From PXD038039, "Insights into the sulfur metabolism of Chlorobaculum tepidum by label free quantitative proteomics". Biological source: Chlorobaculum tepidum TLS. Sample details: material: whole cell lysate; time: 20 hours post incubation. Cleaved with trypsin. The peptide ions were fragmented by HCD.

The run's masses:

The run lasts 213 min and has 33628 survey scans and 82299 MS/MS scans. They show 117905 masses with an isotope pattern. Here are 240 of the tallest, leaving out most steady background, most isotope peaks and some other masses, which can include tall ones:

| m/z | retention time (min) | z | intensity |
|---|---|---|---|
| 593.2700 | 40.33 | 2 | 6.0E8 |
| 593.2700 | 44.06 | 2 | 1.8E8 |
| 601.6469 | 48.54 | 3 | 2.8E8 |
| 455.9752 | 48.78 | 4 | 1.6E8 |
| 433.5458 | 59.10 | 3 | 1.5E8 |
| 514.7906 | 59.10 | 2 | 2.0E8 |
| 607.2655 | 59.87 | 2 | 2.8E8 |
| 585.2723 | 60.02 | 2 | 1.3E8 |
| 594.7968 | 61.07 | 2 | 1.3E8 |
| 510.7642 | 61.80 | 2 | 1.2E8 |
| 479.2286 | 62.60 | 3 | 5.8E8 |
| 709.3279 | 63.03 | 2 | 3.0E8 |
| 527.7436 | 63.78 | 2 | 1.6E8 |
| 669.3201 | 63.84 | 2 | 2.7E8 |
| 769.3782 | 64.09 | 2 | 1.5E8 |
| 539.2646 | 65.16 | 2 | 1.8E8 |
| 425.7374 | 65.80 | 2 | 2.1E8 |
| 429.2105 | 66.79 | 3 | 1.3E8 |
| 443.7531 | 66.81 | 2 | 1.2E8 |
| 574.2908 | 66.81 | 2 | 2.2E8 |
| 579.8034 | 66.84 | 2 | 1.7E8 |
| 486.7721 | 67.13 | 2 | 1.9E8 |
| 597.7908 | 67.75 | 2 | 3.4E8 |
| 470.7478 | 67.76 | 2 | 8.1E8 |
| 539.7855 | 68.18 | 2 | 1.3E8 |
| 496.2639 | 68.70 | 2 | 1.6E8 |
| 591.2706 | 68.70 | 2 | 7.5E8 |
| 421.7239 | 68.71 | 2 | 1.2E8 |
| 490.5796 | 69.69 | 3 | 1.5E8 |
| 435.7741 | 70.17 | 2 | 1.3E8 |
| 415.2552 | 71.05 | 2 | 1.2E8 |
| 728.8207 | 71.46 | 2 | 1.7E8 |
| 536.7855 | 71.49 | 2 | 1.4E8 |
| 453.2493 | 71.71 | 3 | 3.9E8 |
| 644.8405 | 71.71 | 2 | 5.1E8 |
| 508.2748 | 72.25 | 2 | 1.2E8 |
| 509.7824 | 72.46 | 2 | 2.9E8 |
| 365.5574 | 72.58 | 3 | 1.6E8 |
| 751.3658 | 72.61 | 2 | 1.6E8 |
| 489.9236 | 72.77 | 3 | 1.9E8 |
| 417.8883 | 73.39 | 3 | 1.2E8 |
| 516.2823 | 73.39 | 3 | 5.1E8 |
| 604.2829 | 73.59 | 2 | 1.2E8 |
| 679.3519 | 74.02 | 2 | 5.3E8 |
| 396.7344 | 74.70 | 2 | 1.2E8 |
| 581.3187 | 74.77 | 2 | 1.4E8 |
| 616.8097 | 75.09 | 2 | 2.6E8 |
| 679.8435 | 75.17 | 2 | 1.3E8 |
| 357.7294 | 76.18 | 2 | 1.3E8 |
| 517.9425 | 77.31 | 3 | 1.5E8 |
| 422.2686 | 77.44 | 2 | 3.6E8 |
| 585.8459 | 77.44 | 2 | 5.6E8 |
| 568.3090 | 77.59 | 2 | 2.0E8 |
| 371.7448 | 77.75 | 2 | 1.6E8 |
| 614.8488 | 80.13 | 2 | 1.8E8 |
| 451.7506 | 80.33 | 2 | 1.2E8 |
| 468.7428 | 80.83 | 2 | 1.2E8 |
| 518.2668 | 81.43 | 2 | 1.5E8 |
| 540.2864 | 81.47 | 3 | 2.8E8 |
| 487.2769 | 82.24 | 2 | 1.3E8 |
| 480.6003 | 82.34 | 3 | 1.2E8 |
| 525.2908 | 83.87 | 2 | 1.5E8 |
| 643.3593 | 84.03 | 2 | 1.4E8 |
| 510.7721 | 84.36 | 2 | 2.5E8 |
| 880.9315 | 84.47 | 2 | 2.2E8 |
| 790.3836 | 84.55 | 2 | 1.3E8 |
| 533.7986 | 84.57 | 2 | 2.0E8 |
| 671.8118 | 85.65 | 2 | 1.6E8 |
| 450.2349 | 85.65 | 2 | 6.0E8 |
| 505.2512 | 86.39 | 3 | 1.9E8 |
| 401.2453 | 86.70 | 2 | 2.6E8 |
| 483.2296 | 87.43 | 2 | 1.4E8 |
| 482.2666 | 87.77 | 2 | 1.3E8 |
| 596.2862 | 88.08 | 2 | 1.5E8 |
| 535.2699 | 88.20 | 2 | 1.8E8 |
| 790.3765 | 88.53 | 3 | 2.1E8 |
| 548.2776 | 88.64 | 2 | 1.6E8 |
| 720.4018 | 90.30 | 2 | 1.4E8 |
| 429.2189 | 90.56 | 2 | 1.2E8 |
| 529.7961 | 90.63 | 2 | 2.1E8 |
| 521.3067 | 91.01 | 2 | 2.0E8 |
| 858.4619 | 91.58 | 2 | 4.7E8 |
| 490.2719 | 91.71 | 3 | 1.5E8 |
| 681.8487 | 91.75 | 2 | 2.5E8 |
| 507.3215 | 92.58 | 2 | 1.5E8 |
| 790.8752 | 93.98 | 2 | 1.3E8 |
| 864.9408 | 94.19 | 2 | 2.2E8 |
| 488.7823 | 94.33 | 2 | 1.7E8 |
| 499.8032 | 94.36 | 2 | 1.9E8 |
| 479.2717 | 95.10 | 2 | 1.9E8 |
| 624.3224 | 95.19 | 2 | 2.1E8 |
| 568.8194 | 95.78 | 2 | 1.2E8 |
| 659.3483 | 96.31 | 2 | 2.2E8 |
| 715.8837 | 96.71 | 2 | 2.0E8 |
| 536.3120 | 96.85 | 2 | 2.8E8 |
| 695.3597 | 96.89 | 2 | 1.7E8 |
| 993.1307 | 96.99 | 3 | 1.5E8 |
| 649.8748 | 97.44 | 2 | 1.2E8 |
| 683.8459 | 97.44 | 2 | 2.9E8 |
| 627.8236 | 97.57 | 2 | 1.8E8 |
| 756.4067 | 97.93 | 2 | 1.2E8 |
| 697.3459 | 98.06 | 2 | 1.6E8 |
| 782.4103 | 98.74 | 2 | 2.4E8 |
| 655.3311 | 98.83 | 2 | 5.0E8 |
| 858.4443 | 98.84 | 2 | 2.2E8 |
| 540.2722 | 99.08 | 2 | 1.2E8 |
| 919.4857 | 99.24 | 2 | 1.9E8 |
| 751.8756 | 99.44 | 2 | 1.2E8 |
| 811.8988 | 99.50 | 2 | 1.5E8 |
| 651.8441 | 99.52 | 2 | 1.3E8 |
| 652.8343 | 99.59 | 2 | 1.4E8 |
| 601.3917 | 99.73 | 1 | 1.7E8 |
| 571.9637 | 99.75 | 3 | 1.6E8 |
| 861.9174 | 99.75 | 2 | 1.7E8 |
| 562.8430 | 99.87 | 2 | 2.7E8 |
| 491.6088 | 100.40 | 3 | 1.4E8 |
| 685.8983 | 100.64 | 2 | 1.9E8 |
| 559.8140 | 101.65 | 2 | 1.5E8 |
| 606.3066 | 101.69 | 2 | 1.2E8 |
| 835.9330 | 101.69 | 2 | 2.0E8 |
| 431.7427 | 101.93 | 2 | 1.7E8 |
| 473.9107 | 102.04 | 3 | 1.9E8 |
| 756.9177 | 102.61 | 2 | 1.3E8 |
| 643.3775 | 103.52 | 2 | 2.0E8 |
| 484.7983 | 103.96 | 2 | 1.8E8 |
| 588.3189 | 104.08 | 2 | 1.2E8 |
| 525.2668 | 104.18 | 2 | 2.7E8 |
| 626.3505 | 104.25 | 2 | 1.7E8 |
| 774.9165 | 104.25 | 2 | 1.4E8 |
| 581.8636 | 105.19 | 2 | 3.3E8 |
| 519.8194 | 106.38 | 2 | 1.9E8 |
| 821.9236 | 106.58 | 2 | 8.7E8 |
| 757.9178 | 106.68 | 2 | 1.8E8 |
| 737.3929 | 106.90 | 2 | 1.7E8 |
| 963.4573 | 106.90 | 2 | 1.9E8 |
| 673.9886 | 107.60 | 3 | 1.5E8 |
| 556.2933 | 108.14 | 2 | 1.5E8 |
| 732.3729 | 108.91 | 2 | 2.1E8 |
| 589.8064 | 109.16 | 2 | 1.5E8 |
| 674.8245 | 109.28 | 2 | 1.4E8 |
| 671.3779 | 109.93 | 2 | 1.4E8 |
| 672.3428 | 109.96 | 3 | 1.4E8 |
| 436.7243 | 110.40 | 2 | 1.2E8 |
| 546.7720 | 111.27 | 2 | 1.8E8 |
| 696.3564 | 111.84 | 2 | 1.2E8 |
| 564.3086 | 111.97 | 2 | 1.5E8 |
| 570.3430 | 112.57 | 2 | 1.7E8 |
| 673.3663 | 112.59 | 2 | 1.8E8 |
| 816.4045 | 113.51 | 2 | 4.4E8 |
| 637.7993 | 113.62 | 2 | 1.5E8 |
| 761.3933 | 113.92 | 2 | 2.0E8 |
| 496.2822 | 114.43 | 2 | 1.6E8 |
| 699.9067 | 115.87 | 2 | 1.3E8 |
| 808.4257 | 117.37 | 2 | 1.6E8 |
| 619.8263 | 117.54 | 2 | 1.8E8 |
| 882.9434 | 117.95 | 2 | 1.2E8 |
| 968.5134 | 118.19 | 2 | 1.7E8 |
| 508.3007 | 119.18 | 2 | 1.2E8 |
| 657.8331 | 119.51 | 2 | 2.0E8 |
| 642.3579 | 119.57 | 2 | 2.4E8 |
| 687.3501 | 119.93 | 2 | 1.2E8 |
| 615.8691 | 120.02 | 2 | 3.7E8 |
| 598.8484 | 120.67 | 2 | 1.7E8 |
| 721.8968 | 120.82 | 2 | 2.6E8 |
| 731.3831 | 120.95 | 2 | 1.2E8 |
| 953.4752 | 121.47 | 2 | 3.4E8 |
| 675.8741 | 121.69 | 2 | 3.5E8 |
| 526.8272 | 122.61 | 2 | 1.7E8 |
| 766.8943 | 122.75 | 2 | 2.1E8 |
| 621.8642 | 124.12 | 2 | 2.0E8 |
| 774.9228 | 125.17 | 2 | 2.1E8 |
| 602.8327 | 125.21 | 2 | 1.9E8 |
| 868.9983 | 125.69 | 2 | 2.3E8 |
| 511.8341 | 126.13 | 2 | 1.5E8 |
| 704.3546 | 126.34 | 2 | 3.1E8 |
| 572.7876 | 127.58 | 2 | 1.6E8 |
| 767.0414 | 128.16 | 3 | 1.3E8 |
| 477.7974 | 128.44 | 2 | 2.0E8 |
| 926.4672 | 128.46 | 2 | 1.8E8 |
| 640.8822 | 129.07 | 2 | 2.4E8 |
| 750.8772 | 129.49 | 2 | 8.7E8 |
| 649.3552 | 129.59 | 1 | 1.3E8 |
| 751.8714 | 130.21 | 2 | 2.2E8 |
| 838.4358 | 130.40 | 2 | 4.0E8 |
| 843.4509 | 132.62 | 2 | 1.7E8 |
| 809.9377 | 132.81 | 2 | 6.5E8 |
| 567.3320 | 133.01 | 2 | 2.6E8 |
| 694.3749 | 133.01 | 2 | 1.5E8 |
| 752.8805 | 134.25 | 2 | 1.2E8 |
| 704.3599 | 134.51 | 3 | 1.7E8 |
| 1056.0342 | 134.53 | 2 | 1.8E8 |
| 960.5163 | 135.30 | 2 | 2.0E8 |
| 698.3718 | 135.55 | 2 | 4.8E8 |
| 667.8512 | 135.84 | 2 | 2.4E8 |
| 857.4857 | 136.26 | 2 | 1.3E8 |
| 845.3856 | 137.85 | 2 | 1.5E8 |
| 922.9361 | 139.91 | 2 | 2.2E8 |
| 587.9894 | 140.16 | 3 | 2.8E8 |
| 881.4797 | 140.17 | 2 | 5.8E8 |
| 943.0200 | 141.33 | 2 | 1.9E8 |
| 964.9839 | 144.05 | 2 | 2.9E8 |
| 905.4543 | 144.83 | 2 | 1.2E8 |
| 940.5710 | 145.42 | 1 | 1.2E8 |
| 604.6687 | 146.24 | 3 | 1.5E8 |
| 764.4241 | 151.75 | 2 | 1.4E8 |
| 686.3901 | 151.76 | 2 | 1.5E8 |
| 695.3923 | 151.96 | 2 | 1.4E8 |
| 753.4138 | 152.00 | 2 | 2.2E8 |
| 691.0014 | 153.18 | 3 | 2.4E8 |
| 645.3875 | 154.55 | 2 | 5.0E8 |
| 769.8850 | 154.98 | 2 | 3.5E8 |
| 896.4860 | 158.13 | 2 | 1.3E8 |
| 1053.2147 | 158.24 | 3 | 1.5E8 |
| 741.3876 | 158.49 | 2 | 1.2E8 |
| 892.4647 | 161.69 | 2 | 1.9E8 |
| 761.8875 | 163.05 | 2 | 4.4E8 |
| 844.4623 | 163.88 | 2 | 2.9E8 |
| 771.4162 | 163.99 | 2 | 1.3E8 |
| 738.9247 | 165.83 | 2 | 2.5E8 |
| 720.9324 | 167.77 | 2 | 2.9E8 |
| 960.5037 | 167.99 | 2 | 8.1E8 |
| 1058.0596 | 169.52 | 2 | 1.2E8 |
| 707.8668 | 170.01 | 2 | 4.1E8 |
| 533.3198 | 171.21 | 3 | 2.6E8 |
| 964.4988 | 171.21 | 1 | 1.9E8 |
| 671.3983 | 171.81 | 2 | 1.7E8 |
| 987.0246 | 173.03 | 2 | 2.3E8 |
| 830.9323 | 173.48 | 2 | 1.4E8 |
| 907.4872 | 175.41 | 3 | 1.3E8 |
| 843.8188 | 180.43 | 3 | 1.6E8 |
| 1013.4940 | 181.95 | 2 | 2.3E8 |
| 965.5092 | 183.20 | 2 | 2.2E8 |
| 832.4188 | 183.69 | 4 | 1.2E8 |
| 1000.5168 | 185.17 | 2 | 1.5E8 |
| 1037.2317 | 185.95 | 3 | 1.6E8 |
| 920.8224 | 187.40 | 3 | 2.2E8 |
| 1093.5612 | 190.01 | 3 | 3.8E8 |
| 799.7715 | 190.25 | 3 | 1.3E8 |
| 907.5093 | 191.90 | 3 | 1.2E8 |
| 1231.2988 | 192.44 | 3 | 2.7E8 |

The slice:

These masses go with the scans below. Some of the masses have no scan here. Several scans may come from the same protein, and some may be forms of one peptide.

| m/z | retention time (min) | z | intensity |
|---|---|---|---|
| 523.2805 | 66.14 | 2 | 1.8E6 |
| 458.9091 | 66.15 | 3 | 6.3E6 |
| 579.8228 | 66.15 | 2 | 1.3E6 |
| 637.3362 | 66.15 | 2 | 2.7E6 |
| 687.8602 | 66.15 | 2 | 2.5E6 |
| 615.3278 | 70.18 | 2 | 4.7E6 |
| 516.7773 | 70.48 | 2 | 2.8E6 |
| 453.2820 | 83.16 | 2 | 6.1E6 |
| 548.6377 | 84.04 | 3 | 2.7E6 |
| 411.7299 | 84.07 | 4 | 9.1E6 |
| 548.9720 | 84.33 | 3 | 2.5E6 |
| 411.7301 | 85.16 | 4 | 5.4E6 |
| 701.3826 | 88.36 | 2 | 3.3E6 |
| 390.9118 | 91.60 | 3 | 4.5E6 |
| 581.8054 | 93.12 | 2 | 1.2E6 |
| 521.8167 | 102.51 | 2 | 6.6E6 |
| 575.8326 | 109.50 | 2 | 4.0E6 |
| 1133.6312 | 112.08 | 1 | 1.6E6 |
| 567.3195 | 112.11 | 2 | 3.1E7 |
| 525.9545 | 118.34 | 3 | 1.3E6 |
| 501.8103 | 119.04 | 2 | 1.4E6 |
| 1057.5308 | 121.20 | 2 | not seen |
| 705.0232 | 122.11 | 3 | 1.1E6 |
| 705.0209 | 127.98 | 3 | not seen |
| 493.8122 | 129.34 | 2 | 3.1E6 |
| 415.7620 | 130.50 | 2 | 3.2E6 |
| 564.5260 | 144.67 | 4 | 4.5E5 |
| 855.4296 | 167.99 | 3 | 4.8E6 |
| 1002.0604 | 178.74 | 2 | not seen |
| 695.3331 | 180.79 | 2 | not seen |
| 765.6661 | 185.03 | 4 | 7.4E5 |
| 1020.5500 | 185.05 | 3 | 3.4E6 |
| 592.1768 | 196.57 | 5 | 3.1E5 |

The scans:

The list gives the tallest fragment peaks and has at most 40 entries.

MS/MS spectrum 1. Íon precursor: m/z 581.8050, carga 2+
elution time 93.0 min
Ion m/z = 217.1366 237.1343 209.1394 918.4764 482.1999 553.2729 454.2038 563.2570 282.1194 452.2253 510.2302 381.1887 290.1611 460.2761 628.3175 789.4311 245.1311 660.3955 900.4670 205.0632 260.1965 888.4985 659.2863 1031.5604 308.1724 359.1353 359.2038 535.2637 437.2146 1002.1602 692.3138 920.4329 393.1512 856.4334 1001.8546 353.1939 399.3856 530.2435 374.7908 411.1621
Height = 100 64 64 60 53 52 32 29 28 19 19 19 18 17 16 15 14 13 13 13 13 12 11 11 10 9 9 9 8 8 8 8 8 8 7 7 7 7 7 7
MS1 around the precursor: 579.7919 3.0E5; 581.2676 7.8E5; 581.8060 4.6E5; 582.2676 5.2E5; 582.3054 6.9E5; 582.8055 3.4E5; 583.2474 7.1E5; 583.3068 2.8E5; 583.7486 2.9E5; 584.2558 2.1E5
Best candidate: MIEETVAELK (prob. 0.99)
Source protein: Transcription-repair-coupling factor (mfd, Q8KEN4)
Marked peaks:
217.14,a2
245.13,b2
260.20,y2
460.28,y4
660.40,y6
789.43,y7
900.47,y8-H2O
918.48,y8
1031.56,y9

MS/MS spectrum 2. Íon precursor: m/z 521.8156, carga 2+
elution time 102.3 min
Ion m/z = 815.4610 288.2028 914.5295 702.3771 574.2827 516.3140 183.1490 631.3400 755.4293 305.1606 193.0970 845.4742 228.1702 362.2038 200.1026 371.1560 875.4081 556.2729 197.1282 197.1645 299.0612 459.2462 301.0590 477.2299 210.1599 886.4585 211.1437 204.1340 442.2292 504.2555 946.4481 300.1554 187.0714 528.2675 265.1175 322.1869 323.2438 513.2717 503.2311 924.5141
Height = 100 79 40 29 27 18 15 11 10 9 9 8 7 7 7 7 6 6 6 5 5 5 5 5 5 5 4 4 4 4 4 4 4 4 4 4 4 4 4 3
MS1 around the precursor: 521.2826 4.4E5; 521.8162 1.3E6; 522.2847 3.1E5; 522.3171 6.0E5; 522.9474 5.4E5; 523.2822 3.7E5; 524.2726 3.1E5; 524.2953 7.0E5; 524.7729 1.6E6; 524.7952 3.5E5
Best candidate: KVLADLDLR (prob. 0.99)
Source protein: Small ribosomal subunit protein uS15 (rpsO, Q8KFS7)
Marked peaks:
187.07,int AD
210.16,b2-H2O
211.14,b2-NH3
228.17,b2
288.20,y2
300.16,int LAD
323.24,b3-H2O
516.31,y4
631.34,y5
702.38,y6
755.43,b7
815.46,y7
914.53,y8

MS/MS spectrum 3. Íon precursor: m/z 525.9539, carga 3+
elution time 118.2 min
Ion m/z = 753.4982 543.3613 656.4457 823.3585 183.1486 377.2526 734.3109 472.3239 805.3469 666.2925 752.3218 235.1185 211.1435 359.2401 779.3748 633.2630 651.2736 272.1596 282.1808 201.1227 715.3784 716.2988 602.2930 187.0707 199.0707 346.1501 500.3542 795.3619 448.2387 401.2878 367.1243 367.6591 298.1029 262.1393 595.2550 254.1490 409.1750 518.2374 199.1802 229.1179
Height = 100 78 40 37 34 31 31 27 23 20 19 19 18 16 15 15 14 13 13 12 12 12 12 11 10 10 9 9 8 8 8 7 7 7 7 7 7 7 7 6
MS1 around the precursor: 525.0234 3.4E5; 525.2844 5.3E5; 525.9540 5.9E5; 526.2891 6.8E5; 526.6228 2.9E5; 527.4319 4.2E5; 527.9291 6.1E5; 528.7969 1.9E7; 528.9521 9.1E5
Best candidate: HPETADTAPLALIAR (prob. 0.99)
Source protein: Transcription-repair-coupling factor (mfd, Q8KEN4)
Marked peaks:
183.15,int PL-CO
187.07,int AD
211.14,int PL
235.12,b2
282.18,int APL
346.15,b3-H2O
359.24,y3
367.66,b7-H2O++
377.25,y7++
472.32,y4
518.24,b5-H2O
543.36,y5
633.26,b6-H2O
651.27,b6
656.45,y6
734.31,b7-H2O
752.32,b7
753.50,y7
795.36,a8
805.35,b8-H2O
823.36,b8

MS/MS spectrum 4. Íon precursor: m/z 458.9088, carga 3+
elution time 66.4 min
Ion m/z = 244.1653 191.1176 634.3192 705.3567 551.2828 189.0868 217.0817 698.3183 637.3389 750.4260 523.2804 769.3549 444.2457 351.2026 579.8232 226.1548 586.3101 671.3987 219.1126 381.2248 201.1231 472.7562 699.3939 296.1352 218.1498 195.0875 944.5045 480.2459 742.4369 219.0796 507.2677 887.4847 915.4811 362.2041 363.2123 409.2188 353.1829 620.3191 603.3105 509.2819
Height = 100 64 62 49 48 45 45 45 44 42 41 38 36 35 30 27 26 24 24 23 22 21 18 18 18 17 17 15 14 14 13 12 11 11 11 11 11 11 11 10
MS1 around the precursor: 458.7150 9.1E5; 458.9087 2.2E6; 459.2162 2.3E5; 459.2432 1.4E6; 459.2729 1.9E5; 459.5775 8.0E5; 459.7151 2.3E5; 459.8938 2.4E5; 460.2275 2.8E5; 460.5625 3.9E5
Best candidate: TDLTGHLQQHPK (prob. 0.99)
Source protein: Small ribosomal subunit protein uS15 (rpsO, Q8KFS7)
Marked peaks:
189.09,a2
191.12,y3++
195.09,int GH
217.08,b2
226.15,y2-H2O
244.17,y2
296.14,int TGH
363.21,y3-H2O
381.22,y3
409.22,int LTGH
444.25,y7++
472.76,y8++
507.27,int HLQQ
509.28,y4
523.28,y9++
579.82,y10++
620.32,y5-NH3
637.34,y5
750.43,y6
887.48,y7
944.50,y8

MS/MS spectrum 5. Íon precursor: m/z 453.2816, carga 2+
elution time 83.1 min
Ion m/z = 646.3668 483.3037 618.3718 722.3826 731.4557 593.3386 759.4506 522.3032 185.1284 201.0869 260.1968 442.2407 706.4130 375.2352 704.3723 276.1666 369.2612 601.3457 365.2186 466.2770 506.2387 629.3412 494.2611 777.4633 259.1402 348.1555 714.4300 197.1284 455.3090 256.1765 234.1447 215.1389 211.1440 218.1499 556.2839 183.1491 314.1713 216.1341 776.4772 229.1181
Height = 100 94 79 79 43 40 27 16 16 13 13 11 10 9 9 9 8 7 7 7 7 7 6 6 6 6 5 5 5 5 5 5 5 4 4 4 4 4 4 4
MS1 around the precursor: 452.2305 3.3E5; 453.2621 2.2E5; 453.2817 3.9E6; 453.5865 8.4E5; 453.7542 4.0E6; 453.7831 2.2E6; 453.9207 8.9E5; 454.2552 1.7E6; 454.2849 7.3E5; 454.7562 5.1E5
Best candidate: RVLNYLK (prob. 0.99)
Source protein: Small ribosomal subunit protein uS15 (rpsO, Q8KFS7)
Marked peaks:
256.18,b2
260.20,y2
369.26,b3
375.24,y6++
455.31,a4
466.28,b4-NH3
483.30,b4
618.37,a5
629.34,b5-NH3
646.37,b5
731.46,a6
759.45,b6
Another precursor seems to contribute: AEIVEFAK (2+), giving b2 201.09, y2 218.15, b3 314.17, y3 365.22, y4 494.26, y6 706.41

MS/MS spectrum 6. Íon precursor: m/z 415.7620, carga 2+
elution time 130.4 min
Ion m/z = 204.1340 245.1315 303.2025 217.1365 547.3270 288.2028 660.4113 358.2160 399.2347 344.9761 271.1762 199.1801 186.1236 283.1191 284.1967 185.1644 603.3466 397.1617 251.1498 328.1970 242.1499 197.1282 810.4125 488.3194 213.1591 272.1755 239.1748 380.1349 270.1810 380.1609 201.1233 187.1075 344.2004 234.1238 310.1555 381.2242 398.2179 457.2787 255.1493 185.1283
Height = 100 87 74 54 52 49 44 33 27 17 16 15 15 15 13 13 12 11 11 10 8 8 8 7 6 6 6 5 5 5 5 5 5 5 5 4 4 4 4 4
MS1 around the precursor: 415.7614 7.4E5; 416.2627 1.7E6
Best candidate: GLLMLVGK (prob. 0.98)
Source protein: Small ribosomal subunit protein uS15 (rpsO, Q8KFS7)
Marked peaks:
186.12,y2-H2O
187.11,y2-NH3
204.13,y2
270.18,int LVG
284.20,b3
303.20,y3
344.20,int MLV
358.22,int LLM
547.33,y5
660.41,y6

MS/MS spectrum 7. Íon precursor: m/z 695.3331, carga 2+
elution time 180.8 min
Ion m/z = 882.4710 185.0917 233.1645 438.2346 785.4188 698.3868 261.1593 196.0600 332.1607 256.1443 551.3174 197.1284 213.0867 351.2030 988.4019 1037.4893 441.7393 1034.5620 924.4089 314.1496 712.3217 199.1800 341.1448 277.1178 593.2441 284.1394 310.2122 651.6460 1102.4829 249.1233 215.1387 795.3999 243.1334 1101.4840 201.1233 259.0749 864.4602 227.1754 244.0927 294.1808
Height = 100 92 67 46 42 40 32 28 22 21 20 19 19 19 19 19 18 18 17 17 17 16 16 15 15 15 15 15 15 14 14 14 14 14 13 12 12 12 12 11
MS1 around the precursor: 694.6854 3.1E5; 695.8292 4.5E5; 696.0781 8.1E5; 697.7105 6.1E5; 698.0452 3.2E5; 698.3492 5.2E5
Best candidate: none found

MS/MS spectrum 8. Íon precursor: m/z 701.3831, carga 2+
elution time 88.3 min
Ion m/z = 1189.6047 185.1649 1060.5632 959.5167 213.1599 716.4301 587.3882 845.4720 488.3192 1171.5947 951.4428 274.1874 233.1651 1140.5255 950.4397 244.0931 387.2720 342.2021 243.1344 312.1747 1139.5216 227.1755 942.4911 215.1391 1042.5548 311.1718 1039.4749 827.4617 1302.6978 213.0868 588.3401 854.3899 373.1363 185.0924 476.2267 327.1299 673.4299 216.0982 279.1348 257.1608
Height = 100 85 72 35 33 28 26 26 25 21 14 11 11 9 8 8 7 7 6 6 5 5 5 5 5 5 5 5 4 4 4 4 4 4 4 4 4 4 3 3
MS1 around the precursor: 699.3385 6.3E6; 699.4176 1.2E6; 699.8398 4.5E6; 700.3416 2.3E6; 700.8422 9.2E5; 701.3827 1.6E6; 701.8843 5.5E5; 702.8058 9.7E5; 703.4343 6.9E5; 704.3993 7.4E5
Best candidate: VIETNEEVTIVR (prob. 0.99)
Source protein: Acetate kinase (ackA, Q8KC99)
Marked peaks:
185.16,a2
213.16,b2
215.14,int TI
216.10,int TN
243.13,int IE
244.09,int NE
257.16,y2-NH3
274.19,y2
342.20,b3
373.14,int NEE
387.27,y3
488.32,y4
587.39,y5
716.43,y6
827.46,y7-H2O
845.47,y7
942.49,y8-NH3
959.52,y8
1042.55,y9-H2O
1060.56,y9
1171.59,y10-H2O
1189.60,y10
1302.70,y11

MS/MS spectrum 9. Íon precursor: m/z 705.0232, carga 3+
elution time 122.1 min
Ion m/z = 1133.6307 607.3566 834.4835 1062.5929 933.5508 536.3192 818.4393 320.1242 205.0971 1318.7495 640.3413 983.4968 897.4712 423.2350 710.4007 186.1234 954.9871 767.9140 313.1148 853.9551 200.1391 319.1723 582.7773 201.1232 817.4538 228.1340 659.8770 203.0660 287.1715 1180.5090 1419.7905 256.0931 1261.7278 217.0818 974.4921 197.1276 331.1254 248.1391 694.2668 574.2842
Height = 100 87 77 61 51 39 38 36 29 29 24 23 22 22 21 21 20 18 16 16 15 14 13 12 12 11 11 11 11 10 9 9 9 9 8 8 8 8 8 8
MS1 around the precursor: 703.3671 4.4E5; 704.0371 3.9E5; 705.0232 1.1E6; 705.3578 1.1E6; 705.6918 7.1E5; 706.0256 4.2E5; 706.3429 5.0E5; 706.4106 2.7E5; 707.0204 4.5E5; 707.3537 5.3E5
Best candidate: FGDSATDTGKAEVQVALFTR (prob. 0.99)
Source protein: Small ribosomal subunit protein uS15 (rpsO, Q8KFS7)
Marked peaks:
186.12,int GK
200.14,int KA
203.07,int DS
205.10,b2
217.08,int TD
228.13,int VQ
287.17,int TGK
320.12,b3
331.13,int GDSA
423.24,y3
536.32,y4
607.36,y5
659.88,y12++
694.27,b7
710.40,y13++
767.91,y14++
817.45,y7-NH3
818.44,y15++
834.48,y7
853.96,y16++
897.47,y17++
933.55,y8
954.99,y18++
974.49,y19-H2O++
983.50,y19++
1062.59,y9
1133.63,y10
1180.51,b12
1261.73,y11
1318.75,y12
1419.79,y13

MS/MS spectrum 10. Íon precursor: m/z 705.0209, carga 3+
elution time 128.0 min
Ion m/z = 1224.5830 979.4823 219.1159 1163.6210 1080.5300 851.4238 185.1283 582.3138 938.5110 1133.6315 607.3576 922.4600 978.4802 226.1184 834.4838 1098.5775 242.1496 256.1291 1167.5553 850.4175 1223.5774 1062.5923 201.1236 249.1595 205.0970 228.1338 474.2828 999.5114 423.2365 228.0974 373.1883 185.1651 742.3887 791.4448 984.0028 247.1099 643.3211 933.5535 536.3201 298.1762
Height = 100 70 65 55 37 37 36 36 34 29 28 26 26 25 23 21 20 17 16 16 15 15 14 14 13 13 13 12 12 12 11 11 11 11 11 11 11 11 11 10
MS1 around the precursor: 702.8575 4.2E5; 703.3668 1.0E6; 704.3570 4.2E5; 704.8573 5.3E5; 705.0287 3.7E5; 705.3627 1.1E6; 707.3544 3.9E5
The same precursor as scan 9, but 6 min later. The peaks in common include that scan's b2, y3, y4, y5, y7, y8, y9 and y10.
Best candidate: FGDSATDTGKAEVQVALFTR (prob. 0.90)
Source protein: Small ribosomal subunit protein uS15 (rpsO, Q8KFS7)
Marked peaks:
205.10,b2
423.24,y3
536.32,y4
607.36,y5
834.48,y7
933.55,y8
1062.59,y9
1133.63,y10
Another precursor seems to contribute: AIGSTGAFNDWIR (2+), giving b2 185.13, b3 242.15, y3 474.28, y6 850.42, y8 978.48, y11 1223.58

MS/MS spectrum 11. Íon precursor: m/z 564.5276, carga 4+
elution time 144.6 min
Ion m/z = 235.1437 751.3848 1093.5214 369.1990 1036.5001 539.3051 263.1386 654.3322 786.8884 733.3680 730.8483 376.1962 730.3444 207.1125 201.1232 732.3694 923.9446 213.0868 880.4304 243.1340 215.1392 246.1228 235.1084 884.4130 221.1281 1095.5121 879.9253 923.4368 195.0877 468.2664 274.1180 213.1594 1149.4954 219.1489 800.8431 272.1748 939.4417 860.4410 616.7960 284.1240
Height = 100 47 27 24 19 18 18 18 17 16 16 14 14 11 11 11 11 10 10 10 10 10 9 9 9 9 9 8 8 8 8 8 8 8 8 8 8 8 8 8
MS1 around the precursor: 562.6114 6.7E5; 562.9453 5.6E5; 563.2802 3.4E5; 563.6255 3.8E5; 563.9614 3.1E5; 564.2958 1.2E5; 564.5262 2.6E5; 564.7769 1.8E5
Best candidate: YVFSWITQHGPGMPDAVGHR (prob. 0.99)
Source protein: Acetate kinase (ackA, Q8KC99)
Marked peaks:
195.09,int HG
207.11,int FS-CO
213.09,int PD
215.14,int IT
235.11,int FS
235.14,a2
246.12,int SW-CO
263.14,b2
274.12,int SW
284.12,int PDA
369.20,y3
376.20,y7++
468.27,y4
539.31,y5
654.33,y6
730.34,y14++
730.85,y14++ iso1
733.37,y7-H2O
751.38,y7
786.89,y15++
879.93,y16++
880.43,y16++ iso1
923.44,y17++
923.94,y17++ iso1
939.44,y9
1036.50,y10
1093.52,y11

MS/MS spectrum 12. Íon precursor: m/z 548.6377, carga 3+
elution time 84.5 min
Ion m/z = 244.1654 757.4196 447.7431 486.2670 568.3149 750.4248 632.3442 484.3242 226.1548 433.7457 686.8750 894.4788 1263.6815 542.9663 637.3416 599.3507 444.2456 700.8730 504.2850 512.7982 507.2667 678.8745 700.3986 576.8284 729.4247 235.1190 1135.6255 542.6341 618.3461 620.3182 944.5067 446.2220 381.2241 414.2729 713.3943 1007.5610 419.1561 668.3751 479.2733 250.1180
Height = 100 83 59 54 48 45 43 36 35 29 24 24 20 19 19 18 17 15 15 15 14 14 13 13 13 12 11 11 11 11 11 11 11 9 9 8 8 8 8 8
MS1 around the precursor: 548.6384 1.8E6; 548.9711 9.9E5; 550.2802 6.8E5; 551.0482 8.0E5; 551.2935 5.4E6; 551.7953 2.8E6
Compared with scan 4, the neutral mass is about 269.19 Da heavier. The peaks in common include that scan's y2, y3, y5, y6, y7++ and y8. Moved by the same mass: scan 4's b2 to 486.27 (b4 here).
Best candidate: RITDLTGHLQQHPK (prob. 0.99)
Source protein: Small ribosomal subunit protein uS15 (rpsO, Q8KFS7)
Marked peaks:
226.15,y2-H2O
235.12,int HP
244.17,y2
381.22,y3
444.25,y7++
447.74,b8++
486.27,b4
504.29,b9++
507.27,int HLQQ
542.63,prec-H2O+++
542.97,prec-NH3+++
568.31,b10++
599.35,b5
620.32,y5-NH3
632.34,b11++
637.34,y5
700.40,b6
700.87,b12++
729.42,a7
750.42,y6
757.42,b7
894.48,b8
944.51,y8
1007.56,b9
1135.63,b10
1263.68,b11

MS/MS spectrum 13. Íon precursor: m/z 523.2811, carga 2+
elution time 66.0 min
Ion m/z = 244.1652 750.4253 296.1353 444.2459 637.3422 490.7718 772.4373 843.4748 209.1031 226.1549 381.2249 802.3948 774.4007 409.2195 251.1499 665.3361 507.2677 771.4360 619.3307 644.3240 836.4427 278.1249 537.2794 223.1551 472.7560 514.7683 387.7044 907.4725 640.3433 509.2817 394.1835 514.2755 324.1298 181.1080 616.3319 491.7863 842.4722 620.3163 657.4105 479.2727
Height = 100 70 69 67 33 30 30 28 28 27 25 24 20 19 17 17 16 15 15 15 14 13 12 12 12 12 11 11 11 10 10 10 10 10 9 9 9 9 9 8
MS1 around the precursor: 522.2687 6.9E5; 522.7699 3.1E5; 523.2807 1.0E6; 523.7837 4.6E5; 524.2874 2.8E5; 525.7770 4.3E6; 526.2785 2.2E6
Against scan 4, the neutral mass is about 329.16 Da lighter. The two peak together, so the shorter may have broken off the longer in the ion source. The peaks in common include scan 4's y2, y3, y4, y5, y6, y7++ and y8++.
Best candidate: TGHLQQHPK (prob. 0.99)
Source protein: Small ribosomal subunit protein uS15 (rpsO, Q8KFS7)
Marked peaks:
223.16,int HL-CO
226.15,y2-H2O
244.17,y2
251.15,int HL
278.12,b3-H2O
296.14,b3
381.22,y3
394.18,int QQH
409.22,b4
444.25,y7++
472.76,y8++
507.27,int HLQQ
509.28,y4
514.28,prec-H2O++
514.77,prec-NH3++
537.28,b5
620.32,y5-NH3
637.34,y5
665.34,b6
750.43,y6
774.40,a7
802.39,b7

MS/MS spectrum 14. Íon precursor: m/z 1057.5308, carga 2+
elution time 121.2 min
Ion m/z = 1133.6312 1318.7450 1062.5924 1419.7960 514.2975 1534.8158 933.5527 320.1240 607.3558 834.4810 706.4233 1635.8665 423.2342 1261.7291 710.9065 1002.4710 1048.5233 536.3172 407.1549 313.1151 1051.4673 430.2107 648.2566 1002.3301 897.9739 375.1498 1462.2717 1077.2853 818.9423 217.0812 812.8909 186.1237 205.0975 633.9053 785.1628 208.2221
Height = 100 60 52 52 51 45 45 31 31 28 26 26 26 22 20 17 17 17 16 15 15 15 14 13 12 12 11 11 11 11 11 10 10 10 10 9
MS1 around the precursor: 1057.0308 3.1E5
Best candidate: FGDSATDTGKAEVQVALFTR with an M+1 precursor (prob. 0.99)
Source protein: Small ribosomal subunit protein uS15 (rpsO, Q8KFS7)
Marked peaks:
186.12,int GK
205.10,b2
217.08,int TD
320.12,b3
375.15,int DSAT
407.15,b4
423.23,y3
536.32,y4
607.36,y5
706.42,y6
834.48,y7
933.55,y8
1048.52,prec-NH3++
1051.47,b11
1062.59,y9
1133.63,y10
1261.73,y11
1318.75,y12
1419.80,y13
1534.82,y14
1635.87,y15

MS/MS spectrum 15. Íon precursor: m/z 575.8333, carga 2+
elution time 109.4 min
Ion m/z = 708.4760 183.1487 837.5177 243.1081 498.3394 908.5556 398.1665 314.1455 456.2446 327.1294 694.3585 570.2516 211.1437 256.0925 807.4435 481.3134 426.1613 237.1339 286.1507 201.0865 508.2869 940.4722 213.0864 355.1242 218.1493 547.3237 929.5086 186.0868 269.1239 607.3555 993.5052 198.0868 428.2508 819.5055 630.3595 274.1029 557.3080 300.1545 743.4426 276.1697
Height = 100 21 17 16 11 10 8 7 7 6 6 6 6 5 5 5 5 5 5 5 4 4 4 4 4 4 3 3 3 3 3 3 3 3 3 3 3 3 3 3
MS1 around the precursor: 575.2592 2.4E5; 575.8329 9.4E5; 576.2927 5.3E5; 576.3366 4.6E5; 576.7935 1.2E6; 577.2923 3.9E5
Best candidate: AGNAEPLPILR (prob. 0.90)
Source protein: SAM-dependent chlorinase/fluorinase (CT1550, Q8KC75)
Marked peaks:
183.15,int PL-CO
186.09,int NA
201.09,int AE
211.14,int PL
243.11,b3
286.15,a4
314.15,b4
426.16,b5-NH3
481.31,y4-NH3
498.34,y4
708.48,y6
819.51,y7-H2O
837.52,y7
908.56,y8
Another precursor seems to contribute: GTDAIM[Oxidation]WTIK (2+), giving b3 274.10, y4 547.32, y5 694.36, y6 807.44, y8 993.51

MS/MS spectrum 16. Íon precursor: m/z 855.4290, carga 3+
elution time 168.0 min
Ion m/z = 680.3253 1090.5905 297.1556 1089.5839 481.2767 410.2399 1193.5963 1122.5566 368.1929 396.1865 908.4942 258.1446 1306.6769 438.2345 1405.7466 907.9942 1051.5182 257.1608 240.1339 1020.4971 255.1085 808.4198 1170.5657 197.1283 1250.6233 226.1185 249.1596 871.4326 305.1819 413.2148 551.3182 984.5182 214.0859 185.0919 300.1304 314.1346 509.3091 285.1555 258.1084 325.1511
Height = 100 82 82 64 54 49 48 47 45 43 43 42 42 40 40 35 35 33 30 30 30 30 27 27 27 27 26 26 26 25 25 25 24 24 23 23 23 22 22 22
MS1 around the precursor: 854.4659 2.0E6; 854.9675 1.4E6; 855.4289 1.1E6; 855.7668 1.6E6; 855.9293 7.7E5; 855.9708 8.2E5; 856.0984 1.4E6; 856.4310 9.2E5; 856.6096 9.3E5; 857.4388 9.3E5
Best candidate: GAGNLLGAEQSGFIHEIGFDLYQK (prob. 0.60)
Source protein: Transcription-repair-coupling factor (mfd, Q8KEN4), if the peptide is right
Marked peaks:
257.16,y2-H2O
258.14,y2-NH3
300.13,b4
396.19,b5-NH3
413.21,b5
438.23,y3
551.32,y4

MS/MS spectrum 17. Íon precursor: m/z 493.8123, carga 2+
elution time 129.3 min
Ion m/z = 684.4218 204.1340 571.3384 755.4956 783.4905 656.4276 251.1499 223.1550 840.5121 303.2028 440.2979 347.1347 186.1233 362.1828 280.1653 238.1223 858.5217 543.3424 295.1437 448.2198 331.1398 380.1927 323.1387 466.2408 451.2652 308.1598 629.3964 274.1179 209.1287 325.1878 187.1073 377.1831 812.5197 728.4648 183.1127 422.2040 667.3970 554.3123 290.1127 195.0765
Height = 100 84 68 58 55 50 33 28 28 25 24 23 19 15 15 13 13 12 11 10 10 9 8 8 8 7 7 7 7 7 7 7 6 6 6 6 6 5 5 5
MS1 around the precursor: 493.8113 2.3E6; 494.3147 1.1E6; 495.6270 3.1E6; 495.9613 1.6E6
Against scan 6, this peptide measures about 156.10 Da heavier. Recurring here: scan 6's y2 and y3. Moved by the same mass: that scan's b3 to 440.30 (b4 here).
Best candidate: RGLLMLVGK (prob. 0.99)
Source protein: Small ribosomal subunit protein uS15 (rpsO, Q8KFS7)
Marked peaks:
186.12,y2-H2O
187.11,y2-NH3
204.13,y2
303.20,y3
440.30,b4
543.34,a5
554.31,b5-NH3
571.34,b5
656.43,a6
667.40,b6-NH3
684.42,b6
755.50,a7
783.49,b7
812.52,a8
840.51,b8

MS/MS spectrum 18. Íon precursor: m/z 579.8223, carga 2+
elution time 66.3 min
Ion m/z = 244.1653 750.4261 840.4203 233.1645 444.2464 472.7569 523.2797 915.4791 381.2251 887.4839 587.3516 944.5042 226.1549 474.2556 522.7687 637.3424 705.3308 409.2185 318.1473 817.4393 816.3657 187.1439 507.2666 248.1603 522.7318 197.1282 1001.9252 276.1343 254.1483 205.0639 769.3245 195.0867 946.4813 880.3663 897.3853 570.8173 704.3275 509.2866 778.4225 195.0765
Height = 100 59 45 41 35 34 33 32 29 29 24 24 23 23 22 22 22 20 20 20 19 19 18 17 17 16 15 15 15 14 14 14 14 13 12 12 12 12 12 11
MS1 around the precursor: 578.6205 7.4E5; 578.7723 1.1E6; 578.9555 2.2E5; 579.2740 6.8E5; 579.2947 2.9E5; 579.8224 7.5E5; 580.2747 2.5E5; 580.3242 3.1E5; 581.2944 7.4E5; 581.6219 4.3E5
Compared with scan 13, this peptide measures about 113.08 Da heavier. The two peak together, so the shorter may have broken off the longer in the ion source. The peaks in common include that scan's y2, y3, y4, y5, y6, y7++ and y8++. Shifted by that mass: that scan's b3 to 409.22 (b4 here), b6 to 778.42 (b7 here), b7 to 915.48 (b8 here).
Best candidate: LTGHLQQHPK (prob. 0.99)
Source protein: Small ribosomal subunit protein uS15 (rpsO, Q8KFS7)
Marked peaks:
187.14,a2
195.09,int GH
197.13,b2-H2O
226.15,y2-H2O
244.17,y2
254.15,b3-H2O
381.23,y3
409.22,b4
444.25,y7++
472.76,y8++
507.27,int HLQQ
509.29,y4
523.28,y9++
570.82,prec-H2O++
637.34,y5
750.43,y6
778.42,b7
887.48,y7
915.48,b8
944.50,y8

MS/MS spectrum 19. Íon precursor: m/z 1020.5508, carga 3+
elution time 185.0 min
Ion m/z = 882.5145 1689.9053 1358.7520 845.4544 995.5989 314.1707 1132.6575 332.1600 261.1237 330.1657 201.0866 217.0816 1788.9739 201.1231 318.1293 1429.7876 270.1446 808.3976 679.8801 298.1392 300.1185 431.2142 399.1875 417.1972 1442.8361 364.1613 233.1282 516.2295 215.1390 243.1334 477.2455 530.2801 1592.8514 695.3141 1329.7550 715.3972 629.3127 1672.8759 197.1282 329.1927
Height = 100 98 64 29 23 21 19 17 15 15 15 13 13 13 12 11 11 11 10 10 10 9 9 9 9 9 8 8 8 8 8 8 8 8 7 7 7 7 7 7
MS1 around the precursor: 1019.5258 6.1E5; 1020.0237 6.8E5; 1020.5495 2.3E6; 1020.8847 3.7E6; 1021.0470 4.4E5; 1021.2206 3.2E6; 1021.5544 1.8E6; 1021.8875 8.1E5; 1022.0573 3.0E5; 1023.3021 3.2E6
Best candidate: VTSELLDSIAEIVPYAPEHLPQALNAIR (prob. 0.90)
Source protein: Acetate kinase (ackA, Q8KC99)
Marked peaks:
197.13,int VP
201.09,int AE
201.12,b2
215.14,int EL-CO
217.08,int SE
233.13,int PY-CO
243.13,int EL
261.12,int PY
270.14,b3-H2O
298.14,int APE
300.12,int TSE-H2O
314.17,int IAE
318.13,int TSE
330.17,int SEL
332.16,int PYA
364.16,int PEH
399.19,b4-H2O
417.20,b4
431.21,int TSEL
477.25,int PEHL
530.28,b5
679.88,y12++
695.31,int PYAPEH
715.40,y13++
845.45,y15++
882.51,y8
995.60,y9
1132.66,y10
1358.75,y12
1429.79,y13
1592.85,y14
1672.88,y15-NH3
1689.91,y15
1788.97,y16

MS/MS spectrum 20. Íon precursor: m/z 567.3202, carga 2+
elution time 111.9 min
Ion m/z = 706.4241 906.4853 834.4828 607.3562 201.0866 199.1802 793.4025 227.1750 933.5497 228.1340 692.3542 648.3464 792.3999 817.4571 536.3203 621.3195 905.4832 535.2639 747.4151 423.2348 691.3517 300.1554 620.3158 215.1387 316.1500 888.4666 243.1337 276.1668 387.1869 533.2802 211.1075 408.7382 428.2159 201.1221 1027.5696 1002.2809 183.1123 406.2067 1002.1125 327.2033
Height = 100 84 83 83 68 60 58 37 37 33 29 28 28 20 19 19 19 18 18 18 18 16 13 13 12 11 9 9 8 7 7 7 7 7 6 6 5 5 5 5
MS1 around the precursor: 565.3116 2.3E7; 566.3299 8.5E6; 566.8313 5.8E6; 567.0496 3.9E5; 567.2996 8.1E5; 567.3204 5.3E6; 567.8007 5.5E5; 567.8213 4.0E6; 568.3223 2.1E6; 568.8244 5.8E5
Against scan 10, this peptide measures about 979.42 Da lighter. The peaks in common include scan 10's y3, y4, y5, y7 and y8.
Best candidate: AEVQVALFTR (prob. 0.99)
Source protein: Small ribosomal subunit protein uS15 (rpsO, Q8KFS7)
Marked peaks:
201.09,b2
228.13,int VQ
276.17,y2
300.16,b3
327.20,int VQV
406.21,y3-NH3
408.74,y7-H2O++
423.23,y3
428.22,b4
536.32,y4
607.36,y5
706.42,y6
817.46,y7-NH3
834.48,y7
933.55,y8
Another precursor seems to contribute: IILTASGGPFR (2+), giving b2 227.18, y5 533.28, y6 620.32, y7 691.35, y8 792.40, y9 905.48

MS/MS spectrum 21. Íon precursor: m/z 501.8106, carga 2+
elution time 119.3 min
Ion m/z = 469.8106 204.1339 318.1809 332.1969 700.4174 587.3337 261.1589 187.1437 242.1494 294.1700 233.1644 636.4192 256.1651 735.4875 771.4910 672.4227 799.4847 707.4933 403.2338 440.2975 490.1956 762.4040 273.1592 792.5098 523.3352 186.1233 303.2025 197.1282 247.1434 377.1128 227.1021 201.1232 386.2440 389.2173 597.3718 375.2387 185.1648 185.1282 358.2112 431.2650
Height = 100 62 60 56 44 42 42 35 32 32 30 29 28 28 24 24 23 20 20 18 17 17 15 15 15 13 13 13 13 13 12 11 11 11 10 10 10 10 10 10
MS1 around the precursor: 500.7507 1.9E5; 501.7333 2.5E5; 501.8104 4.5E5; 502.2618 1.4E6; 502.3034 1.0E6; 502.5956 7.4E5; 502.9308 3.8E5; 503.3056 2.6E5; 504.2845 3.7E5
Against scan 17, the neutral mass is about 16.00 Da heavier. Shared peaks include that scan's b4, y2 and y3. Shifted by that mass: that scan's b5 to 587.33, b6 to 700.42, b7 to 799.48.
Best candidate: RGLLM[Oxidation]LVGK (prob. 0.99)
Source protein: Small ribosomal subunit protein uS15 (rpsO, Q8KFS7)
Marked peaks:
186.12,y2-H2O
204.13,y2
294.17,b5++
303.20,y3
440.30,b4
469.81,prec-CH4SO++
523.34,b5-CH4SO
587.33,b5
636.42,b6-CH4SO
672.42,a6
700.42,b6
735.49,b7-CH4SO
771.49,a7
792.51,b8-CH4SO
799.48,b7

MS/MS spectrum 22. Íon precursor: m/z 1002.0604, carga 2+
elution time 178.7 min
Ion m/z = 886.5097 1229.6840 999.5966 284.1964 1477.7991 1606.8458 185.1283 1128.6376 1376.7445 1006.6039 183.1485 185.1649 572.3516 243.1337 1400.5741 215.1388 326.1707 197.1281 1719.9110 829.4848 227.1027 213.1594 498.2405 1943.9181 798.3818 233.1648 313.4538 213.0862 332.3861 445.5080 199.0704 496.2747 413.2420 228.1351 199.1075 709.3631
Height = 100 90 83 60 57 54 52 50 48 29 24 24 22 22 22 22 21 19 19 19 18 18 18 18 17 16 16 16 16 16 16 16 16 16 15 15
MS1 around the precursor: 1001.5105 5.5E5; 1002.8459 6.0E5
Best candidate: IAVIETFTELGSGINVALR (prob. 0.99)
Source protein: Transcription-repair-coupling factor (mfd, Q8KEN4)
Marked peaks:
185.13,b2
185.16,int VI-CO
213.16,int VI
215.14,int IE-CO
228.14,int IN
243.13,int IE
284.20,b3
413.24,int AVIE
572.35,y5
829.48,y8
886.51,y9
999.60,y10
1128.64,y11
1229.68,y12
1376.74,y13
1477.80,y14
1606.85,y15
1719.91,y16

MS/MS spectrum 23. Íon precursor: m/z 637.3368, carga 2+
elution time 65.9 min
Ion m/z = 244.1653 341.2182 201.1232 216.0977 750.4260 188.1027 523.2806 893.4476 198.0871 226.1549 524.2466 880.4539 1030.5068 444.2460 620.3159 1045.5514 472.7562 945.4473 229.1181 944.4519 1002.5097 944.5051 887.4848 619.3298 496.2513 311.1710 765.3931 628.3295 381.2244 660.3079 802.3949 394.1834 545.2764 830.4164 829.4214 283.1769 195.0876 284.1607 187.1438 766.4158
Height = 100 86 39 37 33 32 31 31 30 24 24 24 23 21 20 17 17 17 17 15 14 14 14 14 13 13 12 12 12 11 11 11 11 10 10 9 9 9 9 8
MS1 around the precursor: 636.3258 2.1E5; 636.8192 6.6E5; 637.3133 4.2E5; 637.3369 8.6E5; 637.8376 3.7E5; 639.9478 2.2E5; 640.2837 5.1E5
Compared with scan 4, the neutral mass is about 101.05 Da lighter. The two peak together, so the shorter may have broken off the longer in the ion source. Shared peaks include scan 4's y2, y3, y6, y7, y7++, y8, y8++ and y9++.
Best candidate: DLTGHLQQHPK (prob. 0.99)
Source protein: Small ribosomal subunit protein uS15 (rpsO, Q8KFS7)
Marked peaks:
195.09,int GH
201.12,a2
226.15,y2-H2O
229.12,b2
244.17,y2
381.22,y3
394.18,int QQH
444.25,y7++
472.76,y8++
496.25,a5
523.28,y9++
524.25,b5
620.32,y5-NH3
628.33,prec-H2O++
750.43,y6
765.39,b7
887.48,y7
893.45,b8
944.51,y8
1002.51,a9
1030.51,b9
1045.55,y9

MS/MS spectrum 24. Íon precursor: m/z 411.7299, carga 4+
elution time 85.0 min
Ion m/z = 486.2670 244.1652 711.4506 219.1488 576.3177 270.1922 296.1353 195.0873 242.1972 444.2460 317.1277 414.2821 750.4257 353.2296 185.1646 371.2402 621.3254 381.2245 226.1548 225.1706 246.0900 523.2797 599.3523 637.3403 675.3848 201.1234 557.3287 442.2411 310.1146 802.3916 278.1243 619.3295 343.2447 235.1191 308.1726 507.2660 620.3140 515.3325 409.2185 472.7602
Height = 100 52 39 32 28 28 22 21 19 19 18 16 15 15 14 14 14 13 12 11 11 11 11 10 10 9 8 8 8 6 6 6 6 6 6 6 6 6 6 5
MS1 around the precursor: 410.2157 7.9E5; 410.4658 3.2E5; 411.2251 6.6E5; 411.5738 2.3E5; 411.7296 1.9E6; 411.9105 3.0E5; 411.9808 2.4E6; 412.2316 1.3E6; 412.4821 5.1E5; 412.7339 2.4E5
The same neutral mass as scan 12, in a different charge state. The peaks in common include that scan's b4, b5, y2, y3, y5, y6 and y7++.
Best candidate: RITDLTGHLQQHPK (prob. 0.99)
Source protein: Small ribosomal subunit protein uS15 (rpsO, Q8KFS7)
Marked peaks:
195.09,int GH
226.15,y2-H2O
235.12,int HP
242.20,a2
244.17,y2
270.19,b2
278.12,int TGH-H2O
296.14,int TGH
308.17,int GHL
343.24,a3
353.23,b3-H2O
371.24,b3
381.22,y3
409.22,int LTGH
444.25,y7++
472.76,y8++
486.27,b4
507.27,int HLQQ
523.28,y9++
599.35,b5
620.31,y5-NH3
637.34,y5
750.43,y6

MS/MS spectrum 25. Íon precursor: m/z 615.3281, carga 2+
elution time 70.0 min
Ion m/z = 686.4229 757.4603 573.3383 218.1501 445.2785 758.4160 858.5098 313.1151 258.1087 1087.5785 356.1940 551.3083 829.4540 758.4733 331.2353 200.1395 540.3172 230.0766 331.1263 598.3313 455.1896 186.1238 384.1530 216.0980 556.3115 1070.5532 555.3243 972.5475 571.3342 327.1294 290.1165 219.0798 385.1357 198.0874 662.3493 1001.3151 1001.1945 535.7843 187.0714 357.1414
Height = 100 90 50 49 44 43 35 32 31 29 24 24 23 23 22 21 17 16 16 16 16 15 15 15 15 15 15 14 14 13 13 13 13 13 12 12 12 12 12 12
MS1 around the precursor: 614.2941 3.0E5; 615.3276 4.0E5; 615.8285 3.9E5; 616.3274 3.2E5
Best candidate: AADNTALQNIAK (prob. 0.99)
Source protein: Transcription-repair-coupling factor (mfd, Q8KEN4)
Marked peaks:
187.07,int AD
198.09,int NT-H2O
200.14,y2-H2O
216.10,int NT
218.15,y2
230.08,int DN
258.11,b3
313.12,int DNT-H2O
331.13,int DNT
331.24,y3
356.19,int LQN
445.28,y4
455.19,b5-H2O
535.78,y10-NH3++
556.31,y5-NH3
573.34,y5
686.42,y6
757.46,y7
858.51,y8
972.55,y9
1070.55,y10-NH3
1087.58,y10

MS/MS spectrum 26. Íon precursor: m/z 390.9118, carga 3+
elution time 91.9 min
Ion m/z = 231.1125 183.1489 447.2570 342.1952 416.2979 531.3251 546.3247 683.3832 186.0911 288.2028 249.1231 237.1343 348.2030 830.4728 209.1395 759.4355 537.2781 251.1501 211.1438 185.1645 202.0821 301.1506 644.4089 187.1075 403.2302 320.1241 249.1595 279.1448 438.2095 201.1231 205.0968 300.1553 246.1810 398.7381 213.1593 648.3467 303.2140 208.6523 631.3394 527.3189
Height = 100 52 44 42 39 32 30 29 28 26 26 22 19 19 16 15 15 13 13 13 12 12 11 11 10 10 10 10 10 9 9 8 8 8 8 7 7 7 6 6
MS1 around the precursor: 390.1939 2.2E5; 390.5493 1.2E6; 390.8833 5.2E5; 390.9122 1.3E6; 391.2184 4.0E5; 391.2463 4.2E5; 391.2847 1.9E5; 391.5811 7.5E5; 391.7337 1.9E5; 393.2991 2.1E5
Against scan 2, this peptide measures about 128.10 Da heavier. Shifted by that mass: scan 2's y2 to 416.30 (y3 here), y4 to 644.41 (y5 here), y5 to 759.44 (y6 here), y6 to 830.47 (y7 here).
Best candidate: KVLADLDLRK (prob. 0.99)
Source protein: Small ribosomal subunit protein uS15 (rpsO, Q8KFS7)
Marked peaks:
208.65,y3++
211.14,b2-NH3
303.21,y2
416.30,y3
527.32,b5
531.33,y4
644.41,y5
759.44,y6
830.47,y7

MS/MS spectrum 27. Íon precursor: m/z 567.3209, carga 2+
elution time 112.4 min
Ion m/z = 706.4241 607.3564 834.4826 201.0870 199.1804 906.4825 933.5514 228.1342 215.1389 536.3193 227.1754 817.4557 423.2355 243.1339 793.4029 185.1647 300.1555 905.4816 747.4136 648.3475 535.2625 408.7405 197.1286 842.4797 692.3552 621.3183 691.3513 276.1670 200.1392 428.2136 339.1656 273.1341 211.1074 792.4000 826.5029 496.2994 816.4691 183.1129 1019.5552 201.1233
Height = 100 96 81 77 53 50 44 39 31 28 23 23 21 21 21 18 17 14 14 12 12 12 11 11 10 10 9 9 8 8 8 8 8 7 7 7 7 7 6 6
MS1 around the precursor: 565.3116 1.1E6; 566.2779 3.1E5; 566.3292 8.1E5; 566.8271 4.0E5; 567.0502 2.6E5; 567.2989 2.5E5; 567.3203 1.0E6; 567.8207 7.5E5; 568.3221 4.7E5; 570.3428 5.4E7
Same precursor as scan 20. Recurring here: scan 20's b4, y2, y3, y4, y5, y6, y7 and y8.
Best candidate: AEVQVALFTR (prob. 0.99)
Source protein: Small ribosomal subunit protein uS15 (rpsO, Q8KFS7)
Marked peaks:
200.14,int VQ-CO
201.09,b2
228.13,int VQ
276.17,y2
300.16,b3
408.74,y7-H2O++
423.24,y3
428.21,b4
536.32,y4
607.36,y5
706.42,y6
816.47,y7-H2O
817.46,y7-NH3
834.48,y7
933.55,y8

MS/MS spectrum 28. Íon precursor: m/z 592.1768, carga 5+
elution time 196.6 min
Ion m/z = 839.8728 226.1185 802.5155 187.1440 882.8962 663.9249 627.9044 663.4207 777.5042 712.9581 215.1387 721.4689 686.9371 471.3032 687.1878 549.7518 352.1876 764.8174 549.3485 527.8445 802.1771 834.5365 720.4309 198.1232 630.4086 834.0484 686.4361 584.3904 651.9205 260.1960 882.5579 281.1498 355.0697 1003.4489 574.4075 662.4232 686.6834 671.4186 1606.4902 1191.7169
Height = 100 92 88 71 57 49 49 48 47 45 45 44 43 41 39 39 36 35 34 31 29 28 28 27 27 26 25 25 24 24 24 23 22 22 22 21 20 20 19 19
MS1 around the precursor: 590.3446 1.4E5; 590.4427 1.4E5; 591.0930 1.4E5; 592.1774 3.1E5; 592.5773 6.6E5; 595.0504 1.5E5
Best candidate: not identified

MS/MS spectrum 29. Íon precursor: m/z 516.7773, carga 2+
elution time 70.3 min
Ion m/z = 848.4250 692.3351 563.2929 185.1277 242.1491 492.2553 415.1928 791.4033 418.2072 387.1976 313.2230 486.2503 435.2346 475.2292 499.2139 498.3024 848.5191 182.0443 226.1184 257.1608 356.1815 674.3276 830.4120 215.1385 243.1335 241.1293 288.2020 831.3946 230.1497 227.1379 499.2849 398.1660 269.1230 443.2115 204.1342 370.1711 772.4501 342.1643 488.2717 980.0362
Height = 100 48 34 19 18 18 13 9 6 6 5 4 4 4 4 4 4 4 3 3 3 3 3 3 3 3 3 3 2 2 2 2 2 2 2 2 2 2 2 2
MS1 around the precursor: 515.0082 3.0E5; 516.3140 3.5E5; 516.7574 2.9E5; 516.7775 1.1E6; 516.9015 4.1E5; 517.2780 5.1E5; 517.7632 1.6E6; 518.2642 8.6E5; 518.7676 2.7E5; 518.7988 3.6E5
Best candidate: AIGVEAGPYR (prob. 0.99)
Source protein: SAM-dependent chlorinase/fluorinase (CT1550, Q8KC75)
Marked peaks:
185.13,b2
226.12,int AGP
242.15,b3
387.20,y7-H2O++
418.21,y3-NH3
435.23,y3
475.23,y4-NH3
492.26,y4
563.29,y5
674.33,y6-H2O
692.34,y6
791.40,y7
830.41,y8-H2O
831.39,y8-NH3
848.43,y8

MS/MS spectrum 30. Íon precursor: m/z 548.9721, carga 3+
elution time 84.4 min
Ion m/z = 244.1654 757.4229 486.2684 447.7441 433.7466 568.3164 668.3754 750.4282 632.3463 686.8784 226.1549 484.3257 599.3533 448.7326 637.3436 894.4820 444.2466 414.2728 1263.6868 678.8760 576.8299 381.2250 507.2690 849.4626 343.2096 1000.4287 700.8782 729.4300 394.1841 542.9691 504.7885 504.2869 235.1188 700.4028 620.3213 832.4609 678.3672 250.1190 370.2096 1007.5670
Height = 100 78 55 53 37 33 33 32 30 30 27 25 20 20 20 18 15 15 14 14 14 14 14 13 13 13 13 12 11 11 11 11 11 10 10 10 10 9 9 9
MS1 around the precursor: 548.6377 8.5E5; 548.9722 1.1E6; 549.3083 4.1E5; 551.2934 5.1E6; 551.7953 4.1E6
Best candidate: RITDLTGHLQQHPK with an M+1 precursor (prob. 0.99)
Source protein: Small ribosomal subunit protein uS15 (rpsO, Q8KFS7)
Marked peaks:
226.15,y2-H2O
235.12,int HP
244.17,y2
370.21,b7-H2O++
381.23,y3
394.18,int QQH
444.25,y7++
447.74,b8++
486.27,b4
504.29,b9++
504.79,b9++ iso1
507.27,int HLQQ
542.97,prec-NH3+++
568.32,b10++
599.35,b5
620.32,y5-NH3
632.35,b11++
637.34,y5
700.40,b6
700.88,b12++
729.43,a7
750.43,y6
757.42,b7
894.48,b8
1007.57,b9
1263.69,b11

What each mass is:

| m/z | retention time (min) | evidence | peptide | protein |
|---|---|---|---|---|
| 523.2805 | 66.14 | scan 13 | TGHLQQHPK | rpsO |
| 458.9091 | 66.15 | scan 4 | TDLTGHLQQHPK | rpsO |
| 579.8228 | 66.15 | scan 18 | LTGHLQQHPK | rpsO |
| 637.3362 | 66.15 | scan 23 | DLTGHLQQHPK | rpsO |
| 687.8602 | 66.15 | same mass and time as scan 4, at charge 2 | TDLTGHLQQHPK | rpsO |
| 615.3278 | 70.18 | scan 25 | AADNTALQNIAK | mfd |
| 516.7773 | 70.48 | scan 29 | AIGVEAGPYR | SAM-dependent chlorinase/fluorinase (Q8KC75) |
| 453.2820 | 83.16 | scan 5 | RVLNYLK | rpsO |
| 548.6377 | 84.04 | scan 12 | RITDLTGHLQQHPK | rpsO |
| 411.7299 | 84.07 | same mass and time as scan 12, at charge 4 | RITDLTGHLQQHPK | rpsO |
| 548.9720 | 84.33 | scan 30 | RITDLTGHLQQHPK with an M+1 precursor | rpsO |
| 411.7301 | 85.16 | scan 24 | RITDLTGHLQQHPK | rpsO |
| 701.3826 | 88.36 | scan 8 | VIETNEEVTIVR | ackA |
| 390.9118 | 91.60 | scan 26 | KVLADLDLRK | rpsO |
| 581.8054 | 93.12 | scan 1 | MIEETVAELK | mfd |
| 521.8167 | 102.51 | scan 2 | KVLADLDLR | rpsO |
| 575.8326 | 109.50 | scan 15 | AGNAEPLPILR | SAM-dependent chlorinase/fluorinase (Q8KC75) |
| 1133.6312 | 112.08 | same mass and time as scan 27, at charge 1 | AEVQVALFTR | rpsO |
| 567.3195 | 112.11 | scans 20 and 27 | AEVQVALFTR | rpsO |
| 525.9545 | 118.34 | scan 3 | HPETADTAPLALIAR | mfd |
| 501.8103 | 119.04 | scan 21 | RGLLM[Oxidation]LVGK | rpsO |
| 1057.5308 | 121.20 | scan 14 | FGDSATDTGKAEVQVALFTR with an M+1 precursor | rpsO |
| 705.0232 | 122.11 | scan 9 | FGDSATDTGKAEVQVALFTR | rpsO |
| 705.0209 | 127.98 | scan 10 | FGDSATDTGKAEVQVALFTR | rpsO |
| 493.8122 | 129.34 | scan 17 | RGLLMLVGK | rpsO |
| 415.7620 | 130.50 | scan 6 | GLLMLVGK | rpsO |
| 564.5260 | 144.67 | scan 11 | YVFSWITQHGPGMPDAVGHR | ackA |
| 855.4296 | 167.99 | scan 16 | GAGNLLGAEQSGFIHEIGFDLYQK (uncertain) | mfd, if the peptide is right |
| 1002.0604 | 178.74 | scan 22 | IAVIETFTELGSGINVALR | mfd |
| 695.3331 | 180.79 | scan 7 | unknown | - |
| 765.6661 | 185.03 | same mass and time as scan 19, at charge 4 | VTSELLDSIAEIVPYAPEHLPQALNAIR | ackA |
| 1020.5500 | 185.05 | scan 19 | VTSELLDSIAEIVPYAPEHLPQALNAIR | ackA |
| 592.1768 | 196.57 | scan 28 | unknown | - |

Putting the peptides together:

- Scans 1, 3, 22 and 25: 4 peptides of Transcription-repair-coupling factor (mfd, Q8KEN4). These scans cover residues 877-895, 925-934, 987-998 and 1088-1102 of its 1113 residues. Scan 16 may belong here too.
- Scans 2, 4, 5, 6, 9, 10, 12, 13, 14, 17, 18, 20, 21, 23, 24, 26, 27 and 30: 12 peptides of Small ribosomal subunit protein uS15 (rpsO, Q8KFS7). These scans cover residues 15-48, 54-62, 65-71 and 80-89 of its 89 residues.
- Scans 8, 11 and 19: 3 peptides of Acetate kinase (ackA, Q8KC99). These scans cover residues 87-106, 120-147 and 390-401 of its 410 residues.
- Scans 15 and 29: 2 peptides of SAM-dependent chlorinase/fluorinase (CT1550, Q8KC75). These scans cover residues 82-91 and 209-219 of its 265 residues.